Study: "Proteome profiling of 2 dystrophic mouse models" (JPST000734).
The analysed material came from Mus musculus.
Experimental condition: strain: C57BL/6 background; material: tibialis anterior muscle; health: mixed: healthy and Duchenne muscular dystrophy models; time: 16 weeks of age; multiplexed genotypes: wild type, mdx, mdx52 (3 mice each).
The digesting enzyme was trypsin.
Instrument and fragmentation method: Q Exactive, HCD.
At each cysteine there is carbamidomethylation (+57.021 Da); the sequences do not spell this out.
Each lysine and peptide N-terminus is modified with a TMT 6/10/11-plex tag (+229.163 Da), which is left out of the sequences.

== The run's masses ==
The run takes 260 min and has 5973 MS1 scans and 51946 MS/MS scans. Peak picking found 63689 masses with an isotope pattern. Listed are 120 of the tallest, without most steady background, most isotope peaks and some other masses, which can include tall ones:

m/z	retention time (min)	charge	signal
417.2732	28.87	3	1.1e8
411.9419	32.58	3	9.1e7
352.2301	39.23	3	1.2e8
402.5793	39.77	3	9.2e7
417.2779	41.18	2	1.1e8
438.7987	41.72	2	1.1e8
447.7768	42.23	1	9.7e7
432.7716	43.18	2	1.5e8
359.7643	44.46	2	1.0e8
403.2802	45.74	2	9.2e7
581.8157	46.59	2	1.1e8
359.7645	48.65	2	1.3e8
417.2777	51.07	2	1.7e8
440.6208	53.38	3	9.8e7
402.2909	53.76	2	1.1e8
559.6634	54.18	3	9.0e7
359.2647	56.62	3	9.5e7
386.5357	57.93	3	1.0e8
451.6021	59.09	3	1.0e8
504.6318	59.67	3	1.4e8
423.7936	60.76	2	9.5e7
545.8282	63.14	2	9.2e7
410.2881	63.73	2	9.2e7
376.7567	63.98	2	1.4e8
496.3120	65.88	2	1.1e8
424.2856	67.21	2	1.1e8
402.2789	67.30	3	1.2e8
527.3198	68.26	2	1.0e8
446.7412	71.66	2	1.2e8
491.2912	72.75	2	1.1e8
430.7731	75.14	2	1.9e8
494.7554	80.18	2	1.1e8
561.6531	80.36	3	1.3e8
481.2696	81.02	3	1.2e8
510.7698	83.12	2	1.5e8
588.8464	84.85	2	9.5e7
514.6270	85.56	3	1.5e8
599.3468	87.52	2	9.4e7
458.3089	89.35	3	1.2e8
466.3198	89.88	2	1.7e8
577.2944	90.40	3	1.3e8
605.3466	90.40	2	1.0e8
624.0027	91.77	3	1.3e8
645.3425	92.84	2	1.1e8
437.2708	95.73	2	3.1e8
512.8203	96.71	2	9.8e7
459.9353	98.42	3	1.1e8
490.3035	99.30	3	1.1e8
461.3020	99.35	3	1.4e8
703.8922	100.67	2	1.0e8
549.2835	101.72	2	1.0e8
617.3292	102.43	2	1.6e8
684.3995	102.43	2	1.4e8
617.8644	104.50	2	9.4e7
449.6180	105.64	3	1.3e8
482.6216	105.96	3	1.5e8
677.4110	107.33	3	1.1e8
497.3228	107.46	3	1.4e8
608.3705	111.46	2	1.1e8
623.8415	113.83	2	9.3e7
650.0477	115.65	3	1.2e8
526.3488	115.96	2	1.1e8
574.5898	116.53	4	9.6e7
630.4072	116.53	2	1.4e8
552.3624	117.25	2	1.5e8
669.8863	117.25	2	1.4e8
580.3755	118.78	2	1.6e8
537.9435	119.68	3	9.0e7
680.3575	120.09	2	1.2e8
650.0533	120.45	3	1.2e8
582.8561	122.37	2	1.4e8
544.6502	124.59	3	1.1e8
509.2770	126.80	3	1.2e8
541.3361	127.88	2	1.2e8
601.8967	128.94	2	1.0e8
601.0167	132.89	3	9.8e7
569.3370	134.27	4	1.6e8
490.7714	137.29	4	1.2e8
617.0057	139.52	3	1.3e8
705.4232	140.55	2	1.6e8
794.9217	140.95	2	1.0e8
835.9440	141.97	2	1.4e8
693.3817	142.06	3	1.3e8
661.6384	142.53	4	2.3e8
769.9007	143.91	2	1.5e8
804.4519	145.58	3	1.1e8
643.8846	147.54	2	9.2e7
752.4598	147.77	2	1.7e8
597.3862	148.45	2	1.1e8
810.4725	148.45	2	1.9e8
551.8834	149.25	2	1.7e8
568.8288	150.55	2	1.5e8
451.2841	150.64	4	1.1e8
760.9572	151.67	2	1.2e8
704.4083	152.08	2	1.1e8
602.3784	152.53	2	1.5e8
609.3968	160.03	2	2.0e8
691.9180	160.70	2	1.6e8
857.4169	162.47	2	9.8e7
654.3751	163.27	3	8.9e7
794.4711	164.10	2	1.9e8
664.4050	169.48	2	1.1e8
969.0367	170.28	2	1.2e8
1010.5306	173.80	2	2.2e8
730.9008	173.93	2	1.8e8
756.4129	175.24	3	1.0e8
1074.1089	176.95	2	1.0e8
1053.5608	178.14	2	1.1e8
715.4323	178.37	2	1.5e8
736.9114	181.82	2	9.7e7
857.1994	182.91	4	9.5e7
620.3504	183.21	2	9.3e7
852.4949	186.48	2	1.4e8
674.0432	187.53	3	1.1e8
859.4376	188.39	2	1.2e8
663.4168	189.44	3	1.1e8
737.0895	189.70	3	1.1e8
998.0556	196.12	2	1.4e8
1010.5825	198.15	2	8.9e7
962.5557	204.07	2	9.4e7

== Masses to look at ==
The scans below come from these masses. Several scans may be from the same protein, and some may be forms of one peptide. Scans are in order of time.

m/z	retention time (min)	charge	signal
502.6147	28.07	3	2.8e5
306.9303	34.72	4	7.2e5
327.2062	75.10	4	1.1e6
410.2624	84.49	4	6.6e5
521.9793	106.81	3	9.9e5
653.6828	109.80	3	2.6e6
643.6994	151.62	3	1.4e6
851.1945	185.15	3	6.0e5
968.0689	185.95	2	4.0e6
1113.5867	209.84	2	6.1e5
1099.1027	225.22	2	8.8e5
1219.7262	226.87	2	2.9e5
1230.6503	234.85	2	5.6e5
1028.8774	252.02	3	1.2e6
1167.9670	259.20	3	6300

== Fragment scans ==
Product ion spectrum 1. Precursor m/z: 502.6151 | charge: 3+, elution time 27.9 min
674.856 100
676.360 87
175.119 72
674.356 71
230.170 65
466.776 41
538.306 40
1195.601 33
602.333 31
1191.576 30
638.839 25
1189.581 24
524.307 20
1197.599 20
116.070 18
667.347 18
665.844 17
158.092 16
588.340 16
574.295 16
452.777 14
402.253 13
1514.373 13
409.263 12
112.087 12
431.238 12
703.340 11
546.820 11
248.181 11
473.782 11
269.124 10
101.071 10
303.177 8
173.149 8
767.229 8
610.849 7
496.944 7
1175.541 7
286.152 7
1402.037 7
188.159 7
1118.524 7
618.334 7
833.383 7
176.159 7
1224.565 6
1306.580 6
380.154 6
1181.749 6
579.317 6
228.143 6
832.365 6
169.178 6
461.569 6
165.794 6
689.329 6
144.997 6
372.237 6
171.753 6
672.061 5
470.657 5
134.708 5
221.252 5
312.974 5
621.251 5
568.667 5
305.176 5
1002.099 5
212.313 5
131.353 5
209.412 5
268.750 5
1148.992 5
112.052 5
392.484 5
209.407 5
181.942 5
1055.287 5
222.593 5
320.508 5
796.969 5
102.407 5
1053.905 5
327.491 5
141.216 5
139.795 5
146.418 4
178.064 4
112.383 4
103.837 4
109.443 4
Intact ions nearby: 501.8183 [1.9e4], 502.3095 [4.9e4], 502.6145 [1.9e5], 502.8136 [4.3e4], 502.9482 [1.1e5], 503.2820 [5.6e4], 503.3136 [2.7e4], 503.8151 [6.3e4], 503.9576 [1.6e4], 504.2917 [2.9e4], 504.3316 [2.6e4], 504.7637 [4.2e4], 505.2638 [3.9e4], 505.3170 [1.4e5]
Fragment matches: 175.119 y1, 303.177 y2, 431.238 y3, 574.295 y4, 703.340 y5, 402.253 b3²⁺, 466.776 b4²⁺, 538.306 b5²⁺, 602.333 b6²⁺, 158.092 y1-NH3, 286.152 y2-NH3, 496.944 p-NH3³⁺, 101.071 Imm-Q, 112.087 Imm-R-NH3, 230.170 tag ion
Call: SKEEE[Methyl]QQR (confidence 0.85)
Source protein: Myosin-2 (Myh2, G3UW82) (or a close relative)

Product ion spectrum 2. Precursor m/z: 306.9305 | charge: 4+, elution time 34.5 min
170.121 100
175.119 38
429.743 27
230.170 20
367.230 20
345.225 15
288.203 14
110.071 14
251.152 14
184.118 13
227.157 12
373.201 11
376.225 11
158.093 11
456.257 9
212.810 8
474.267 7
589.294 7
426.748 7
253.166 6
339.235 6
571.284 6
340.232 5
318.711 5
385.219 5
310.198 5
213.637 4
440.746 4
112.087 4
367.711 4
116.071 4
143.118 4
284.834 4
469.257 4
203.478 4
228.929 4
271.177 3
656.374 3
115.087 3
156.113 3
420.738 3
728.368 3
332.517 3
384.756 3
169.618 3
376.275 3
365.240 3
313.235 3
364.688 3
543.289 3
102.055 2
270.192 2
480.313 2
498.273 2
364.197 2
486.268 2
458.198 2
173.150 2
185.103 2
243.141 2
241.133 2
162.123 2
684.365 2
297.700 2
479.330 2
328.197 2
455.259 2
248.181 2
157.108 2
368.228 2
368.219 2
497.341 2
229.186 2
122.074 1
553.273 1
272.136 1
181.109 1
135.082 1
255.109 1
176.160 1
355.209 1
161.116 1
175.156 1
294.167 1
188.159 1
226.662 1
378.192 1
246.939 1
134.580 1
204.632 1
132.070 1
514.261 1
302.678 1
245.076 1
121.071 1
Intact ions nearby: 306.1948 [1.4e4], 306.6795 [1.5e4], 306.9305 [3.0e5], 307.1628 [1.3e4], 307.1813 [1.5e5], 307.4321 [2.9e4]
Fragment matches: 175.119 y1, 288.203 y2, 345.225 y3, 474.267 y4, 589.294 y5, 373.201 y6²⁺, 429.743 y7²⁺, 367.230 b1, 184.118 b1²⁺, 480.313 b2, 318.711 b3²⁺, 212.810 b3³⁺, 376.225 b4²⁺, 251.152 b4³⁺, 440.746 b5²⁺, 294.167 b5³⁺, 469.257 b6²⁺, 157.108 y1-H2O, 158.093 y1-NH3, 270.192 y2-H2O, 271.177 y2-NH3, 328.197 y3-NH3, 456.257 y4-H2O, 571.284 y5-H2O, 728.368 y6-NH3, 364.197 y6-H2O²⁺, 364.688 y6-NH3²⁺, 420.738 y7-H2O²⁺, 310.198 b3-NH3²⁺, 367.711 b4-NH3²⁺, 339.235 a1, 302.678 p-NH3⁴⁺, 245.076 int DE, 272.136 int RD, 385.219 int LRD, 458.198 int RDEG, 514.261 int LRDE, 102.055 Imm-E, 110.071 Imm-H, 112.087 Imm-R-NH3, 230.170 tag ion, 368.219 b4-NH3²⁺ isotope, 368.228 b1 isotope
Call: HLRDEGLR (confidence 0.99)
Source protein: Vesicle-associated membrane protein-associated protein A (Vapa, Q9WV55)

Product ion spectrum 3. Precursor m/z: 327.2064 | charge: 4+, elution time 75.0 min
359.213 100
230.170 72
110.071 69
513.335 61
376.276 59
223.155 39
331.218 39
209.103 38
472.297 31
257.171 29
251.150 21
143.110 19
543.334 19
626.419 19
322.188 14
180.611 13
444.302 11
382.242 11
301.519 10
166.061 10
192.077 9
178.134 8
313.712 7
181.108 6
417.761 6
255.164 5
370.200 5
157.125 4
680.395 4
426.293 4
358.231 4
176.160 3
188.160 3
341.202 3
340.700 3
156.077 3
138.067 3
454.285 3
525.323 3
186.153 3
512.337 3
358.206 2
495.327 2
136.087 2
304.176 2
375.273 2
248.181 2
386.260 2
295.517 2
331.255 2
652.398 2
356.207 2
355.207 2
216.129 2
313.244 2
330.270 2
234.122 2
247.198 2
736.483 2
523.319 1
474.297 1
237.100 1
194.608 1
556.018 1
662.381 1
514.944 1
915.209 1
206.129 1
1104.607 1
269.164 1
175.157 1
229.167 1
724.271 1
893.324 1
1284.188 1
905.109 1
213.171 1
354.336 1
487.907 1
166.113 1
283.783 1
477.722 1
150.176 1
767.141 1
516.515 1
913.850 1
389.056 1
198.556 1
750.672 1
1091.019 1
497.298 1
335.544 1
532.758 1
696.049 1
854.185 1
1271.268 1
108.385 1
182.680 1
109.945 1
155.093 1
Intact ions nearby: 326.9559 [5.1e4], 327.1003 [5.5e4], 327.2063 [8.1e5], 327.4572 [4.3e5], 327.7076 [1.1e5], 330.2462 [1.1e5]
Fragment matches: 376.276 y1, 513.335 y2, 257.171 y2²⁺, 626.419 y3, 313.712 y3²⁺, 382.242 y4²⁺, 255.164 y4³⁺, 417.761 y5²⁺, 359.213 b1, 472.297 b2, 543.334 b3, 680.395 b4, 340.700 b4²⁺, 495.327 y2-H2O, 454.285 b2-H2O, 525.323 b3-H2O, 662.381 b4-H2O, 331.218 a1, 444.302 a2, 652.398 a4, 181.108 int AH-CO, 209.103 int AH, 223.155 int HI-CO, 251.150 int HI, 322.188 int LAH, 110.071 Imm-H, 230.170 tag ion
Call: ELAHIHK (confidence 0.99)
Source protein: Myosin-binding protein H (Mybph, P70402)

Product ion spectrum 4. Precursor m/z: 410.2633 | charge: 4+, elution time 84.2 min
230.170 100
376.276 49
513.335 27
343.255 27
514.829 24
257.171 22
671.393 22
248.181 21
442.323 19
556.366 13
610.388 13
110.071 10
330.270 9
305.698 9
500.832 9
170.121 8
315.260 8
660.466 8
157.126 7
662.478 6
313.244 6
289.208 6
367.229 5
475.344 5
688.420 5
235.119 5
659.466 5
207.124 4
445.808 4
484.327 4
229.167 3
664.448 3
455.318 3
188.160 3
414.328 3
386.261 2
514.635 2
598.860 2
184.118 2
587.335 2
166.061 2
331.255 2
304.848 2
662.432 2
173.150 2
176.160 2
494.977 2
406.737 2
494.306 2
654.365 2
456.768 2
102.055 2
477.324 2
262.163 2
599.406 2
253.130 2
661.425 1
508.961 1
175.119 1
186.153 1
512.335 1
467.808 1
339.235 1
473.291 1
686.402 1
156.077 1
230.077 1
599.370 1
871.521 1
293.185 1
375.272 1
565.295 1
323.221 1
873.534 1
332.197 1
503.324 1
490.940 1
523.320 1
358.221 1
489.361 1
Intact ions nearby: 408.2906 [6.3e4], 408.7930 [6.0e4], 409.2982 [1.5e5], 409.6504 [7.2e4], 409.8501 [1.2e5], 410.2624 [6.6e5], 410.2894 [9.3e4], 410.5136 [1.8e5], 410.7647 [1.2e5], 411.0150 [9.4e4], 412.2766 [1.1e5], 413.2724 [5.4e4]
Fragment matches: 376.276 y1, 513.335 y2, 257.171 y2²⁺, 610.388 y3, 305.698 y3²⁺, 484.327 y4²⁺, 323.221 y4³⁺, 598.860 y6²⁺, 343.255 b1, 442.323 b2, 556.366 b3, 671.393 b4, 514.829 b5²⁺, 654.365 b4-NH3, 315.260 a1, 414.328 a2, 207.124 int PH-CO, 230.077 int ND, 235.119 int PH, 455.318 int KP, 473.291 int DK, 587.335 int NDK, 686.402 int VNDK, 110.071 Imm-H, 230.170 tag ion, 599.370 y6²⁺ isotope
Call: LVNDKPHK (confidence 0.99)
Source protein: SH3 and cysteine-rich domain-containing protein 3 (Stac3, Q8BZ71)

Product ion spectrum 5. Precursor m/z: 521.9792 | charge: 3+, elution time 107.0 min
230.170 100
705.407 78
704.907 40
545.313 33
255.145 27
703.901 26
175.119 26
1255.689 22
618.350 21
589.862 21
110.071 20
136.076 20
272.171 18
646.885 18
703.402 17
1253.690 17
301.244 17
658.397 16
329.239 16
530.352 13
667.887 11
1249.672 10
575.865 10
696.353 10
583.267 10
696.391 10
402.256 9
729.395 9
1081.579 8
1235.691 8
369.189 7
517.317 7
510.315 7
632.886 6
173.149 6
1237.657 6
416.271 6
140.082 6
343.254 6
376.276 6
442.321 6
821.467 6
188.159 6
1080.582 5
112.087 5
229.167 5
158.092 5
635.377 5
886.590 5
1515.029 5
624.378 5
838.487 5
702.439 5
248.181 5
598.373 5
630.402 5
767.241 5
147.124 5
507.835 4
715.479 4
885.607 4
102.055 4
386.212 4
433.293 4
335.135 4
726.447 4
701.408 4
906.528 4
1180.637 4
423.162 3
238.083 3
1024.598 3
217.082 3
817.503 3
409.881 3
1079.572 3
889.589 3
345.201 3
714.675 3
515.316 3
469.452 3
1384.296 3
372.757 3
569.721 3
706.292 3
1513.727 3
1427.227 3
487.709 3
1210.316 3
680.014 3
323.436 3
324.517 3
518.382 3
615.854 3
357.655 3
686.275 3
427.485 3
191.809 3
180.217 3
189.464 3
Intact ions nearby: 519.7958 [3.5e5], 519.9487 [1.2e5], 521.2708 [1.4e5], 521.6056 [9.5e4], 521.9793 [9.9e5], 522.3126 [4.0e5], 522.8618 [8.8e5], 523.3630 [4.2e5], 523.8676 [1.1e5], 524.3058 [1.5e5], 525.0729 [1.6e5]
Fragment matches: 175.119 y1, 272.171 y2, 386.212 y3, 906.528 y5, 510.315 y6²⁺, 1235.691 y8, 618.350 y8²⁺, 329.239 b1, 416.271 b2, 545.313 b3, 658.397 b4, 821.467 b5, 589.862 b6²⁺, 646.885 b7²⁺, 158.092 y1-NH3, 255.145 y2-NH3, 369.189 y3-NH3, 726.447 y4-NH3, 301.244 a1, 517.317 a3, 630.402 a4, 635.377 int YKN, 102.055 Imm-E, 112.087 Imm-R-NH3, 136.076 Imm-Y, 230.170 tag ion
Call: VSELYKNPR (confidence 0.99)
Source protein: Glycogen phosphorylase, muscle form (Pygm, Q9WUB3)

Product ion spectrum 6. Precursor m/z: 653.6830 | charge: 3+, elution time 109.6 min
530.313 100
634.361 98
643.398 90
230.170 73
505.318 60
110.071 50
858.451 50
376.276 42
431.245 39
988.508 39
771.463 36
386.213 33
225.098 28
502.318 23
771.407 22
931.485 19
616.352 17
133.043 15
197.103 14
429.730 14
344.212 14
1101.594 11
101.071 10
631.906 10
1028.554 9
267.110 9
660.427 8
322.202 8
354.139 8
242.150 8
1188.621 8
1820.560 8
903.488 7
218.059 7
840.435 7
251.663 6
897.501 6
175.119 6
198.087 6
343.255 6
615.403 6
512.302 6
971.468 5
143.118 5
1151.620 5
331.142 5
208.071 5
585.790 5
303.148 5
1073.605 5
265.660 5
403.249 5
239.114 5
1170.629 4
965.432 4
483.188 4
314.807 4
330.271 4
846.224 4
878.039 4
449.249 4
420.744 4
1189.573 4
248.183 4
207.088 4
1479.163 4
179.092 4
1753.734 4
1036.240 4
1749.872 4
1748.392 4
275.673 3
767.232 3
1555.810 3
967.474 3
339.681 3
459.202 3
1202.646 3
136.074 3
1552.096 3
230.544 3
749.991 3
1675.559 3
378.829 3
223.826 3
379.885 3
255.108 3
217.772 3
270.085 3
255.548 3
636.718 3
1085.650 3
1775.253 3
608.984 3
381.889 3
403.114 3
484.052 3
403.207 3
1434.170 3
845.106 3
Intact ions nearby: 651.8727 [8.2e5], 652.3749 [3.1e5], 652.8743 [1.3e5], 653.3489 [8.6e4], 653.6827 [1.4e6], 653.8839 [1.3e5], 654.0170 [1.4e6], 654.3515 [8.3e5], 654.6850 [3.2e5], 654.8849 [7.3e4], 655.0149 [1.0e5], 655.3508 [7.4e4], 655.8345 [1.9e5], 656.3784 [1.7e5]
Fragment matches: 376.276 y1, 505.318 y2, 634.361 y3, 386.213 y4²⁺, 858.451 y5, 429.730 y5²⁺, 1028.554 y7, 344.212 b1, 431.245 b2, 530.313 b3, 643.398 b4, 771.463 b5, 931.485 b6, 988.508 b7, 1101.594 b8, 1188.621 b9, 616.352 y3-H2O, 840.435 y5-H2O, 585.790 y8-H2O²⁺, 512.302 b3-H2O, 403.249 a2, 502.318 a3, 615.403 a4, 903.488 a6, 1073.605 a8, 197.103 int SH-CO, 207.088 int SH-H2O, 218.059 int CG, 225.098 int SH, 239.114 int HE-CO, 242.150 int LQ, 267.110 int HE, 331.142 int CGI, 354.139 int SHE, 459.202 int LQCG, 483.188 int SHEE, 101.071 Imm-Q, 110.071 Imm-H, 133.043 Imm-C(cam), 230.170 tag ion
Call: NSVLQCGISHEEK (confidence 0.99)
Source protein: AMP deaminase 1 (Ampd1, Q3V1D3)

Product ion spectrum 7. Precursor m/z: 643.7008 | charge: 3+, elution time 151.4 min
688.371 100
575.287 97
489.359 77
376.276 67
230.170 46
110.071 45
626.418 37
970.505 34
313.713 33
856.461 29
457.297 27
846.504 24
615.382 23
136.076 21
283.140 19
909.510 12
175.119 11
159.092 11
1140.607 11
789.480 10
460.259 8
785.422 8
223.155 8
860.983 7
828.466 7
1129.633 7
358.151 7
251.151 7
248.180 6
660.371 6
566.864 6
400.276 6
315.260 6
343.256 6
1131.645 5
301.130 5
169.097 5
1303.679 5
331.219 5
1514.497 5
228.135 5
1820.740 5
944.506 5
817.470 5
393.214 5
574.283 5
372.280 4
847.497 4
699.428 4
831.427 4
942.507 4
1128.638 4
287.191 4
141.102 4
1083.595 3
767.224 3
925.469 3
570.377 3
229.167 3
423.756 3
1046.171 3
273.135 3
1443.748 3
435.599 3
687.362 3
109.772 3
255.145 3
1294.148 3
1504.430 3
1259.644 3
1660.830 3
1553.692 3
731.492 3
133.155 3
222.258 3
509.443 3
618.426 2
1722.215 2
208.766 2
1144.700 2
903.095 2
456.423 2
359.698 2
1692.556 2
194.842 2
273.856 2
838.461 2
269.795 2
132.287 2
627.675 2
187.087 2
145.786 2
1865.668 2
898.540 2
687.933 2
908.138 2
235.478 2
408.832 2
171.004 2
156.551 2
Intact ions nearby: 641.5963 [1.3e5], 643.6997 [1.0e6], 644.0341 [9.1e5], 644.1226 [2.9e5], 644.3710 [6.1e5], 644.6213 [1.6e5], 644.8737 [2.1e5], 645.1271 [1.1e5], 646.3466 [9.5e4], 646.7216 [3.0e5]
Fragment matches: 376.276 y1, 489.359 y2, 626.418 y3, 313.713 y3²⁺, 789.480 y4, 846.504 y5, 423.756 y5²⁺, 331.219 b1, 460.259 b2, 575.287 b3, 688.371 b4, 785.422 b5, 856.461 b6, 970.505 b7, 1083.595 b8, 1140.607 b9, 1303.679 b10, 660.371 a4, 828.466 a6, 942.507 a7, 141.102 int PA-CO, 169.097 int PA, 223.155 int HL-CO, 228.135 int NL, 251.151 int HL, 273.135 int YH-CO, 283.140 int PAN, 301.130 int YH, 358.151 int GYH, 110.071 Imm-H, 136.076 Imm-Y, 230.170 tag ion, 847.497 y5 isotope
Call: TEDLPANLGYHLK (confidence 0.99)
Source protein: AMP deaminase 1 (Ampd1, Q3V1D3)

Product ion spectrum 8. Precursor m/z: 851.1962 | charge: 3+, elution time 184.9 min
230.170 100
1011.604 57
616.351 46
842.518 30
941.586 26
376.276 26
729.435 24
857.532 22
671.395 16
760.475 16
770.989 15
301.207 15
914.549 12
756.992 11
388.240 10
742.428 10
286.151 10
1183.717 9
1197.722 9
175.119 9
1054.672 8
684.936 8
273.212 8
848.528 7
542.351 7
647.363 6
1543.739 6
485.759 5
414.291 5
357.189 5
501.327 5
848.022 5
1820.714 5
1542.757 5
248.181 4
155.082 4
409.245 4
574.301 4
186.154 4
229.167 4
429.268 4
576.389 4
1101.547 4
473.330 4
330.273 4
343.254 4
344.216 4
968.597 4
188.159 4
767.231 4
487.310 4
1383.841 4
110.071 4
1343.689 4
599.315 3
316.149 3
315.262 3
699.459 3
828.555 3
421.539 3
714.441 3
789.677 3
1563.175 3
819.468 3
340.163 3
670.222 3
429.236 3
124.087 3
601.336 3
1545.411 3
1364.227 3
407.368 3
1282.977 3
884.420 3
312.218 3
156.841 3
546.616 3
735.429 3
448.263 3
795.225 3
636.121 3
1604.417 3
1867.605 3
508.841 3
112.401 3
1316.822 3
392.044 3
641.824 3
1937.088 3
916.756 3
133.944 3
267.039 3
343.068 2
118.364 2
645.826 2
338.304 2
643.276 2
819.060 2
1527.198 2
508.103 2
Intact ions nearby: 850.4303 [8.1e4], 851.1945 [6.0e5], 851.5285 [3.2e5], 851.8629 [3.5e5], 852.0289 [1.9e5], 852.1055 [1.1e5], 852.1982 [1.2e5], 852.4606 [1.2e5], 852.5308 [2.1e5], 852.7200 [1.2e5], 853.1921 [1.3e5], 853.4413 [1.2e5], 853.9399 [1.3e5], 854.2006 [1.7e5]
Fragment matches: 376.276 y1, 576.389 y3, 760.475 y5, 857.532 y6, 429.268 y6²⁺, 914.549 y7, 1011.604 y8, 684.936 y9²⁺, 301.207 b1, 388.240 b2, 501.327 b3, 616.351 b4, 729.435 b5, 842.518 b6, 941.586 b7, 1054.672 b8, 1183.717 b9, 770.989 b10²⁺, 848.022 b12²⁺, 273.212 a1, 473.330 a3, 155.082 int PG, 316.149 int SID, 429.236 int SIDI, 487.310 int EK, 699.459 int VIEK, 230.170 tag ion, 848.528 b12²⁺ isotope
Call: ASIDILVIEKPGPPSSIK (confidence 0.99)
Source protein: Myosin-binding protein H (Mybph, P70402)

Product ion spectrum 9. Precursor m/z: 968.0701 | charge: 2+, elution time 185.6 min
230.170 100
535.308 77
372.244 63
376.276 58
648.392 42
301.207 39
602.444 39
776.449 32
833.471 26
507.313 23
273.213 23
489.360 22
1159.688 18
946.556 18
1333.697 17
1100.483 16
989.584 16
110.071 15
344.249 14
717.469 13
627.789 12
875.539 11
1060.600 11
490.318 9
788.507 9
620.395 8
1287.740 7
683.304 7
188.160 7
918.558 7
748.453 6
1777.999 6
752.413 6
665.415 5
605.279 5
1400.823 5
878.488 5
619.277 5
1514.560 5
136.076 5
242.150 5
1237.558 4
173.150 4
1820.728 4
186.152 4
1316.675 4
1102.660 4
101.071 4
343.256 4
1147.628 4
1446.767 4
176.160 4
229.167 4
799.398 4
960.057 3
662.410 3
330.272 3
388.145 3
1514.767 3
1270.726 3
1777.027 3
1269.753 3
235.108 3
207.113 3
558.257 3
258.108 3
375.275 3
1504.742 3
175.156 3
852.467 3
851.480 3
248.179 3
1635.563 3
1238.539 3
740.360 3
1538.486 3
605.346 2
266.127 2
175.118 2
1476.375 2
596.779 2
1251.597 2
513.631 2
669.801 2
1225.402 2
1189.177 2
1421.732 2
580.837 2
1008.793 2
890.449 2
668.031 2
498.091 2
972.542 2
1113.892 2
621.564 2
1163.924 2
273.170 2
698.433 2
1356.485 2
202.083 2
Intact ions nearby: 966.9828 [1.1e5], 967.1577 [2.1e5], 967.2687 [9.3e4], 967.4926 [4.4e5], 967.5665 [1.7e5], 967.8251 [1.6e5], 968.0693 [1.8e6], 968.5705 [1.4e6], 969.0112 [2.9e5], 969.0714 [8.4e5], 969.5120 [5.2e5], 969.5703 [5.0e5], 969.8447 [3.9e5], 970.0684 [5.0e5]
Fragment matches: 376.276 y1, 489.360 y2, 602.444 y3, 717.469 y4, 788.507 y5, 875.539 y6, 989.584 y7, 1102.660 y8, 1159.688 y9, 1287.740 y10, 1400.823 y11, 301.207 b1, 372.244 b2, 535.308 b3, 648.392 b4, 776.449 b5, 833.471 b6, 946.556 b7, 1060.600 b8, 1147.628 b9, 1333.697 b11, 1446.767 b12, 1270.726 y10-NH3, 1316.675 b11-NH3, 273.213 a1, 344.249 a2, 507.313 a3, 620.395 a4, 748.453 a5, 918.558 a7, 202.083 int NS, 207.113 int AY-CO, 235.108 int AY, 242.150 int LQ, 388.145 int NSAD, 101.071 Imm-Q, 136.076 Imm-Y, 230.170 tag ion
Call: AAYLQGLNSADLLK (confidence 0.99)
Source protein: Myosin-2 (Myh2, G3UW82)

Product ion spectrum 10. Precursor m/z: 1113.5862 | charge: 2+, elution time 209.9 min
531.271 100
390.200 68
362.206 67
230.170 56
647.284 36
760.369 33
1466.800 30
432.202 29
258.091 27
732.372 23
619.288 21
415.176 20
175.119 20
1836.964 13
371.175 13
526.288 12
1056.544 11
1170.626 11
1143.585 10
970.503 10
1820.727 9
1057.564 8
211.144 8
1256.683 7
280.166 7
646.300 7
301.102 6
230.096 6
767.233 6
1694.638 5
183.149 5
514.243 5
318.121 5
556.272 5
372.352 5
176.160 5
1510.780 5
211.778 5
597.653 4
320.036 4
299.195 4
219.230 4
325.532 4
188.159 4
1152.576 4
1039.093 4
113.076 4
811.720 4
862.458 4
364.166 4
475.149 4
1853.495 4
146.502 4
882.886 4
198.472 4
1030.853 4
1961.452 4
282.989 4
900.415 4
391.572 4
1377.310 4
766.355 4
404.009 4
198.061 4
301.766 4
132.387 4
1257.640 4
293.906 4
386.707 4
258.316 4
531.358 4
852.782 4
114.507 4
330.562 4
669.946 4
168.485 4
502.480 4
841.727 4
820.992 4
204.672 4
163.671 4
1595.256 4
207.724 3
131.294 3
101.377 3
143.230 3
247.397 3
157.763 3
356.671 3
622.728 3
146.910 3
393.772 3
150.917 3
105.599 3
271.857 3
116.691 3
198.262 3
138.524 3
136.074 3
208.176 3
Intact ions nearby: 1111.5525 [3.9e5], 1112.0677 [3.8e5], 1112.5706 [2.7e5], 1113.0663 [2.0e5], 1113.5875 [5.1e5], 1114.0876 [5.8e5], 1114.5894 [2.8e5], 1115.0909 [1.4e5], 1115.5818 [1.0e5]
Fragment matches: 175.119 y1, 432.202 y3, 531.271 y4, 646.300 y5, 1056.544 y9, 1143.585 y10, 1466.800 y13, 1836.964 y16, 390.200 b1, 647.284 b3, 760.369 b4, 970.503 b6, 1170.626 b8, 318.121 y2-NH3, 415.176 y3-NH3, 514.243 y4-NH3, 362.206 a1, 619.288 a3, 732.372 a4, 183.149 int LP-CO, 211.144 int LP, 230.096 int PC-CO, 258.091 int PC, 371.175 int PCL, 526.288 int PSLLD, 230.170 tag ion, 1057.564 y9 isotope
Call: CPCLPLLSPSLLDVPCR (confidence 0.99)
Source protein: Glycogen debranching enzyme (Agl, F8VPN4)

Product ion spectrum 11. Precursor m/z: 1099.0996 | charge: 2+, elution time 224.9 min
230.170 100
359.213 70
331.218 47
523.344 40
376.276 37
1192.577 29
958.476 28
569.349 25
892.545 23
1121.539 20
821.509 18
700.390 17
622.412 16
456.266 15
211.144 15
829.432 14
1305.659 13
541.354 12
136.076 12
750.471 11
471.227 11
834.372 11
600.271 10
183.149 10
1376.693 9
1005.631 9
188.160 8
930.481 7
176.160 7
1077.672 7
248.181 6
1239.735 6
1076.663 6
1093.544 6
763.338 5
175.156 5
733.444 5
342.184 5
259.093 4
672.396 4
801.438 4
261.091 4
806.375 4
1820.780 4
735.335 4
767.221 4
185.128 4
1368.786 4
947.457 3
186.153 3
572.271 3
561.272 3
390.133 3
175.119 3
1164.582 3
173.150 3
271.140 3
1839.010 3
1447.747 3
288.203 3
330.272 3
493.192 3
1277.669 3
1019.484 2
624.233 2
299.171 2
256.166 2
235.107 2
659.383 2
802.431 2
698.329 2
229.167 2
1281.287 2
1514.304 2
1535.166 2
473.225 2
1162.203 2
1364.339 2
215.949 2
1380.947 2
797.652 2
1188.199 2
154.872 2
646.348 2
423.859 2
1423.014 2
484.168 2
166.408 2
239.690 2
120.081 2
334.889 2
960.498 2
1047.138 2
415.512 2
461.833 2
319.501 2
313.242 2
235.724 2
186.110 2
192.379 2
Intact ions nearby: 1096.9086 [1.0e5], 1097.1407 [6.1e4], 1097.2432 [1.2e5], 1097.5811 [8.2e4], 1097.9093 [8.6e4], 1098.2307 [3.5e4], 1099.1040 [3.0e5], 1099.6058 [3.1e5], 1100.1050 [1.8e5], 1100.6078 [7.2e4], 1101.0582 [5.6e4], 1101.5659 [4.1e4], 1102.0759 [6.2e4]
Fragment matches: 376.276 y1, 523.344 y2, 622.412 y3, 750.471 y4, 821.509 y5, 892.545 y6, 1005.631 y7, 1076.663 y8, 1239.735 y9, 359.213 b1, 456.266 b2, 569.349 b3, 700.390 b4, 829.432 b5, 958.476 b6, 1121.539 b7, 1192.577 b8, 1305.659 b9, 1376.693 b10, 1447.747 b11, 733.444 y4-NH3, 331.218 a1, 541.354 a3, 672.396 a4, 801.438 a5, 930.481 a6, 1093.544 a7, 1164.582 a8, 1277.669 a9, 183.149 int PL-CO, 185.128 int AI, 211.144 int PL, 235.107 int YA, 256.166 int AIA, 259.093 int EE, 261.091 int ME, 271.140 int AAQ, 299.171 int AQV, 342.184 int PLM, 390.133 int MEE, 471.227 int PLME, 493.192 int EEYA, 600.271 int PLMEE, 763.338 int PLMEEY, 120.081 Imm-F, 136.076 Imm-Y, 230.170 tag ion, 802.431 a5 isotope, 1077.672 y8 isotope
Call: EPLMEEYAIAAQVFK (confidence 0.99)
Source protein: AMP deaminase 1 (Ampd1, Q3V1D3)

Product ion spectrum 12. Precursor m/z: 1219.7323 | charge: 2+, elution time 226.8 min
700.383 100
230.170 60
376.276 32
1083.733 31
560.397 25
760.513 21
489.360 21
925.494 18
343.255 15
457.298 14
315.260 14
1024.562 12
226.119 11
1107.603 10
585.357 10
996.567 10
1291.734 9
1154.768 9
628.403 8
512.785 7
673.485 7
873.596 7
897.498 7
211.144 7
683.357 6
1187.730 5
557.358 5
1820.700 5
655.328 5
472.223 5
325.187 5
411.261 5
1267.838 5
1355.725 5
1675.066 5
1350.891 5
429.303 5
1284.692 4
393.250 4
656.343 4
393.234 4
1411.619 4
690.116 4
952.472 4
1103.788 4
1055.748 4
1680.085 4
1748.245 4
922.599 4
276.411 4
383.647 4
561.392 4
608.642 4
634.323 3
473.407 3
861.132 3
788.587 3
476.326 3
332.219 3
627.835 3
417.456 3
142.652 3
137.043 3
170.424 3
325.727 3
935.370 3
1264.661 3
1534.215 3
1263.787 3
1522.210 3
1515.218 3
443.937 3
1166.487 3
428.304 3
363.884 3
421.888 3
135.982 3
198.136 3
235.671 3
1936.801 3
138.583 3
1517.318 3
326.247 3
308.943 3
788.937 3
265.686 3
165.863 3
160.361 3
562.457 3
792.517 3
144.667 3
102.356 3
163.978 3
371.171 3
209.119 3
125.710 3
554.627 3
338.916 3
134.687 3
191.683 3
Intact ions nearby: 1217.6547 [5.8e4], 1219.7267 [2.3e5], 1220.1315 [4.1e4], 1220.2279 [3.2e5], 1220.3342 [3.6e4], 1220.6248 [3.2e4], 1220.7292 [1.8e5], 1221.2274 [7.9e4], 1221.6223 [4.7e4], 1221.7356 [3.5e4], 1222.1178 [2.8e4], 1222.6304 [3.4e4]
Fragment matches: 376.276 y1, 489.360 y2, 560.397 y3, 673.485 y4, 760.513 y5, 873.596 y6, 1083.733 y8, 1154.768 y9, 343.255 b1, 457.298 b2, 585.357 b3, 700.383 b4, 925.494 b6, 1024.562 b7, 1284.692 b9, 1355.725 b10, 1350.891 y11-CH4SO, 1675.066 y14-CH4SO, 683.357 b4-NH3, 1107.603 b8-CH4SO, 1291.734 b10-CH4SO, 315.260 a1, 429.303 a2, 557.358 a3, 897.498 a6, 996.567 a7, 1187.730 p-CH4SO²⁺, 211.144 int PL, 226.119 int PQ, 325.187 int PQV, 411.261 int PLIS, 472.223 int PQVM[Oxidation], 656.343 int PQVM[Oxidation]LA, 230.170 tag ion, 561.392 y3 isotope
Call: INQDPQVM[Oxidation]LAPLISIALK (confidence 0.99)
Source protein: Phosphoglucomutase-1 (Pgm1, Q9D0F9)

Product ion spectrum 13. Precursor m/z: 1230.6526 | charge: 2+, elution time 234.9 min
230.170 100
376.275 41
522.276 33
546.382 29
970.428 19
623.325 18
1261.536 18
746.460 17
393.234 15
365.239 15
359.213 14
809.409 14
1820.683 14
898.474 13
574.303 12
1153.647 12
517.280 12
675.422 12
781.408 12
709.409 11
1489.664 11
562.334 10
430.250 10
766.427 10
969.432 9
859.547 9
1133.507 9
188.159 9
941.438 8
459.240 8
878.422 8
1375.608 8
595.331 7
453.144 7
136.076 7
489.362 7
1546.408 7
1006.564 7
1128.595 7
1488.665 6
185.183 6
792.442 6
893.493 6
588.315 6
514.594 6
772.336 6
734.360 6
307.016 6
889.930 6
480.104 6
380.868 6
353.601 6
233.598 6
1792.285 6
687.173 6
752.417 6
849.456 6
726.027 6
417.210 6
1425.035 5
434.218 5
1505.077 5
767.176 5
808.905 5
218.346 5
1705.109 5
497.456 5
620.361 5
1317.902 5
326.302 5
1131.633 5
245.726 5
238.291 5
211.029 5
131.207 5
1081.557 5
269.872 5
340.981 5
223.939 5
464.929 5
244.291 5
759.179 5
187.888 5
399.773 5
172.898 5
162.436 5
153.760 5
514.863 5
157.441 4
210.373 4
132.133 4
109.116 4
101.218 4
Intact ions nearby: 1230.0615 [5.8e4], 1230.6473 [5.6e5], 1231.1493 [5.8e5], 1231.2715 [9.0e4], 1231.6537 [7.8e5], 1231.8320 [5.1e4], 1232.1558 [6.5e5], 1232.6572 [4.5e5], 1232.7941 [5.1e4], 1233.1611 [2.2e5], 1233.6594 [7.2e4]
Fragment matches: 376.275 y1, 489.362 y2, 546.382 y3, 675.422 y4, 746.460 y5, 859.547 y6, 393.234 b1, 522.276 b2, 623.325 b3, 809.409 b4, 969.432 b5, 1261.536 b7, 1488.665 b9, 365.239 a1, 595.331 a3, 781.408 a4, 941.438 a5, 453.144 int CYE, 136.076 Imm-Y, 230.170 tag ion, 1489.664 b9 isotope
Call: YETWCYELNLIAEGLK (confidence 0.99)
Source protein: AMP deaminase 1 (Ampd1, Q3V1D3)

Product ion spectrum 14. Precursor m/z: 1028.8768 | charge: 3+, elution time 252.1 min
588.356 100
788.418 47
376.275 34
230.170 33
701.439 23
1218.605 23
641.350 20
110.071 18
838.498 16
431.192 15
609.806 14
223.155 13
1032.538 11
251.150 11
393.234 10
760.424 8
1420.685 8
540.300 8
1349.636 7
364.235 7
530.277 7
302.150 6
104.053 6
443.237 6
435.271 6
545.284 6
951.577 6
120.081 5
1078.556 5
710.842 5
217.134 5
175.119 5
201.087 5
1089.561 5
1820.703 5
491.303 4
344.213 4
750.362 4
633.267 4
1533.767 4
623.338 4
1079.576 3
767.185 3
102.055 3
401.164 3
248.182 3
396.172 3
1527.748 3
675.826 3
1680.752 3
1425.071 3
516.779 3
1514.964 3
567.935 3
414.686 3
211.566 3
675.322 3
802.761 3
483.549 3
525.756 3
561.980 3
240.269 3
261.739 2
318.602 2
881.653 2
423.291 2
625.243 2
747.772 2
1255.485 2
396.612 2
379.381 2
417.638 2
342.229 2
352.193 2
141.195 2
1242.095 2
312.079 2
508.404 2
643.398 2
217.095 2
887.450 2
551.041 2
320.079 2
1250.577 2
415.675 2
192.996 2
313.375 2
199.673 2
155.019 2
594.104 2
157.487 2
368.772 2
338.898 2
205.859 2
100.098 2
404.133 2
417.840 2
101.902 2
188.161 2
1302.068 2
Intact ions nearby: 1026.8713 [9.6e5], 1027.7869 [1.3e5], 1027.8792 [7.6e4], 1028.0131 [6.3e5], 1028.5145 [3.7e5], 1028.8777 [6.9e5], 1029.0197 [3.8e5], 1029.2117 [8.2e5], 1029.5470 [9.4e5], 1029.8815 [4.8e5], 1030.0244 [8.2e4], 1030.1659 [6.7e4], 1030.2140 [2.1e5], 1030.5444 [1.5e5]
Fragment matches: 376.275 y1, 491.303 y2, 588.356 y3, 701.439 y4, 838.498 y5, 951.577 y6, 393.234 b1, 540.300 b2, 641.350 b3, 788.418 b4, 1032.538 b6, 1089.561 b7, 1218.605 b8, 1349.636 b9, 1420.685 b10, 1533.767 b11, 623.338 b3-H2O, 760.424 a4, 201.087 int AE, 223.155 int IH-CO, 251.150 int IH, 302.150 int PFG, 364.235 int LIH, 401.164 int AEEA, 431.192 int PFGE, 435.271 int ALIH, 633.267 int PFGEMA, 102.055 Imm-E, 104.053 Imm-M, 110.071 Imm-H, 120.081 Imm-F, 230.170 tag ion
Call: YFTFPFGEMALSAEEALIHLPDK (confidence 0.99)
Source protein: Glycogen debranching enzyme (Agl, F8VPN4)

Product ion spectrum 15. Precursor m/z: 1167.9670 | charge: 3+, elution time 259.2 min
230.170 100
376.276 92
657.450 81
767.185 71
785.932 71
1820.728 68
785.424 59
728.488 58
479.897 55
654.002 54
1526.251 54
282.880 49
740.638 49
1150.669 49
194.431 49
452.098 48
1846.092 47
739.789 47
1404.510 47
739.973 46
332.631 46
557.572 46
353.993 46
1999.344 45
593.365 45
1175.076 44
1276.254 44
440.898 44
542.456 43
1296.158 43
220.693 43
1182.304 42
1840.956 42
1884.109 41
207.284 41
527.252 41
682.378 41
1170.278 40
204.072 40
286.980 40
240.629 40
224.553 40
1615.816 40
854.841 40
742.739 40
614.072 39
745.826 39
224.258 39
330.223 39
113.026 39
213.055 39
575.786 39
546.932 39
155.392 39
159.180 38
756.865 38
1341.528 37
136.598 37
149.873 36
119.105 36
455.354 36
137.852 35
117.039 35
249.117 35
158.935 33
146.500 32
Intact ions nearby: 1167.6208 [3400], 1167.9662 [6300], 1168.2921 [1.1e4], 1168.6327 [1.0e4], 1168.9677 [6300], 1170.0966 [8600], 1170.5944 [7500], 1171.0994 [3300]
Fragment matches: nothing assigned
Call: no peptide assigned

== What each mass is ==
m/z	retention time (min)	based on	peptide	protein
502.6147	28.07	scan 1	SKEEE[Methyl]QQR	Myh2 (or a close relative)
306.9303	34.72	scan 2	HLRDEGLR	Vapa
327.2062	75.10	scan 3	ELAHIHK	Mybph
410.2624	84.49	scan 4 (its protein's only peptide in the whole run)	LVNDKPHK	Stac3 (rests on one peptide)
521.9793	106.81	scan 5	VSELYKNPR	Pygm
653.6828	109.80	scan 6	NSVLQCGISHEEK	Ampd1
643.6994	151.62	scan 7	TEDLPANLGYHLK	Ampd1
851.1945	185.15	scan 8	ASIDILVIEKPGPPSSIK	Mybph
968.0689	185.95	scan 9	AAYLQGLNSADLLK	Myh2
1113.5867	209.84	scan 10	CPCLPLLSPSLLDVPCR	Agl
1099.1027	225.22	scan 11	EPLMEEYAIAAQVFK	Ampd1
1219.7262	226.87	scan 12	INQDPQVM[Oxidation]LAPLISIALK	Pgm1
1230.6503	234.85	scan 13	YETWCYELNLIAEGLK	Ampd1
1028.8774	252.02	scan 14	YFTFPFGEMALSAEEALIHLPDK	Agl
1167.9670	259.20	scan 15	unknown	-

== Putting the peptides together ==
- Scans 1 and 9: 2 peptides of Myosin-2 (Myh2, G3UW82). These scans cover residues 387-400 and 1268-1275 of its 1942 residues. 1 of the peptides could also come from a close relative.
- Scans 3 and 8: 2 peptides of Myosin-binding protein H (Mybph, P70402). These scans cover residues 263-280 and 363-369 of its 483 residues.
- Scans 6, 7, 11 and 13: 4 peptides of AMP deaminase 1 (Ampd1, Q3V1D3). These scans cover residues 195-207, 657-671, 683-695 and 727-742 of its 745 residues.
- Scans 10 and 14: 2 peptides of Glycogen debranching enzyme (Agl, F8VPN4). These scans cover residues 429-451 and 1053-1069 of its 1532 residues.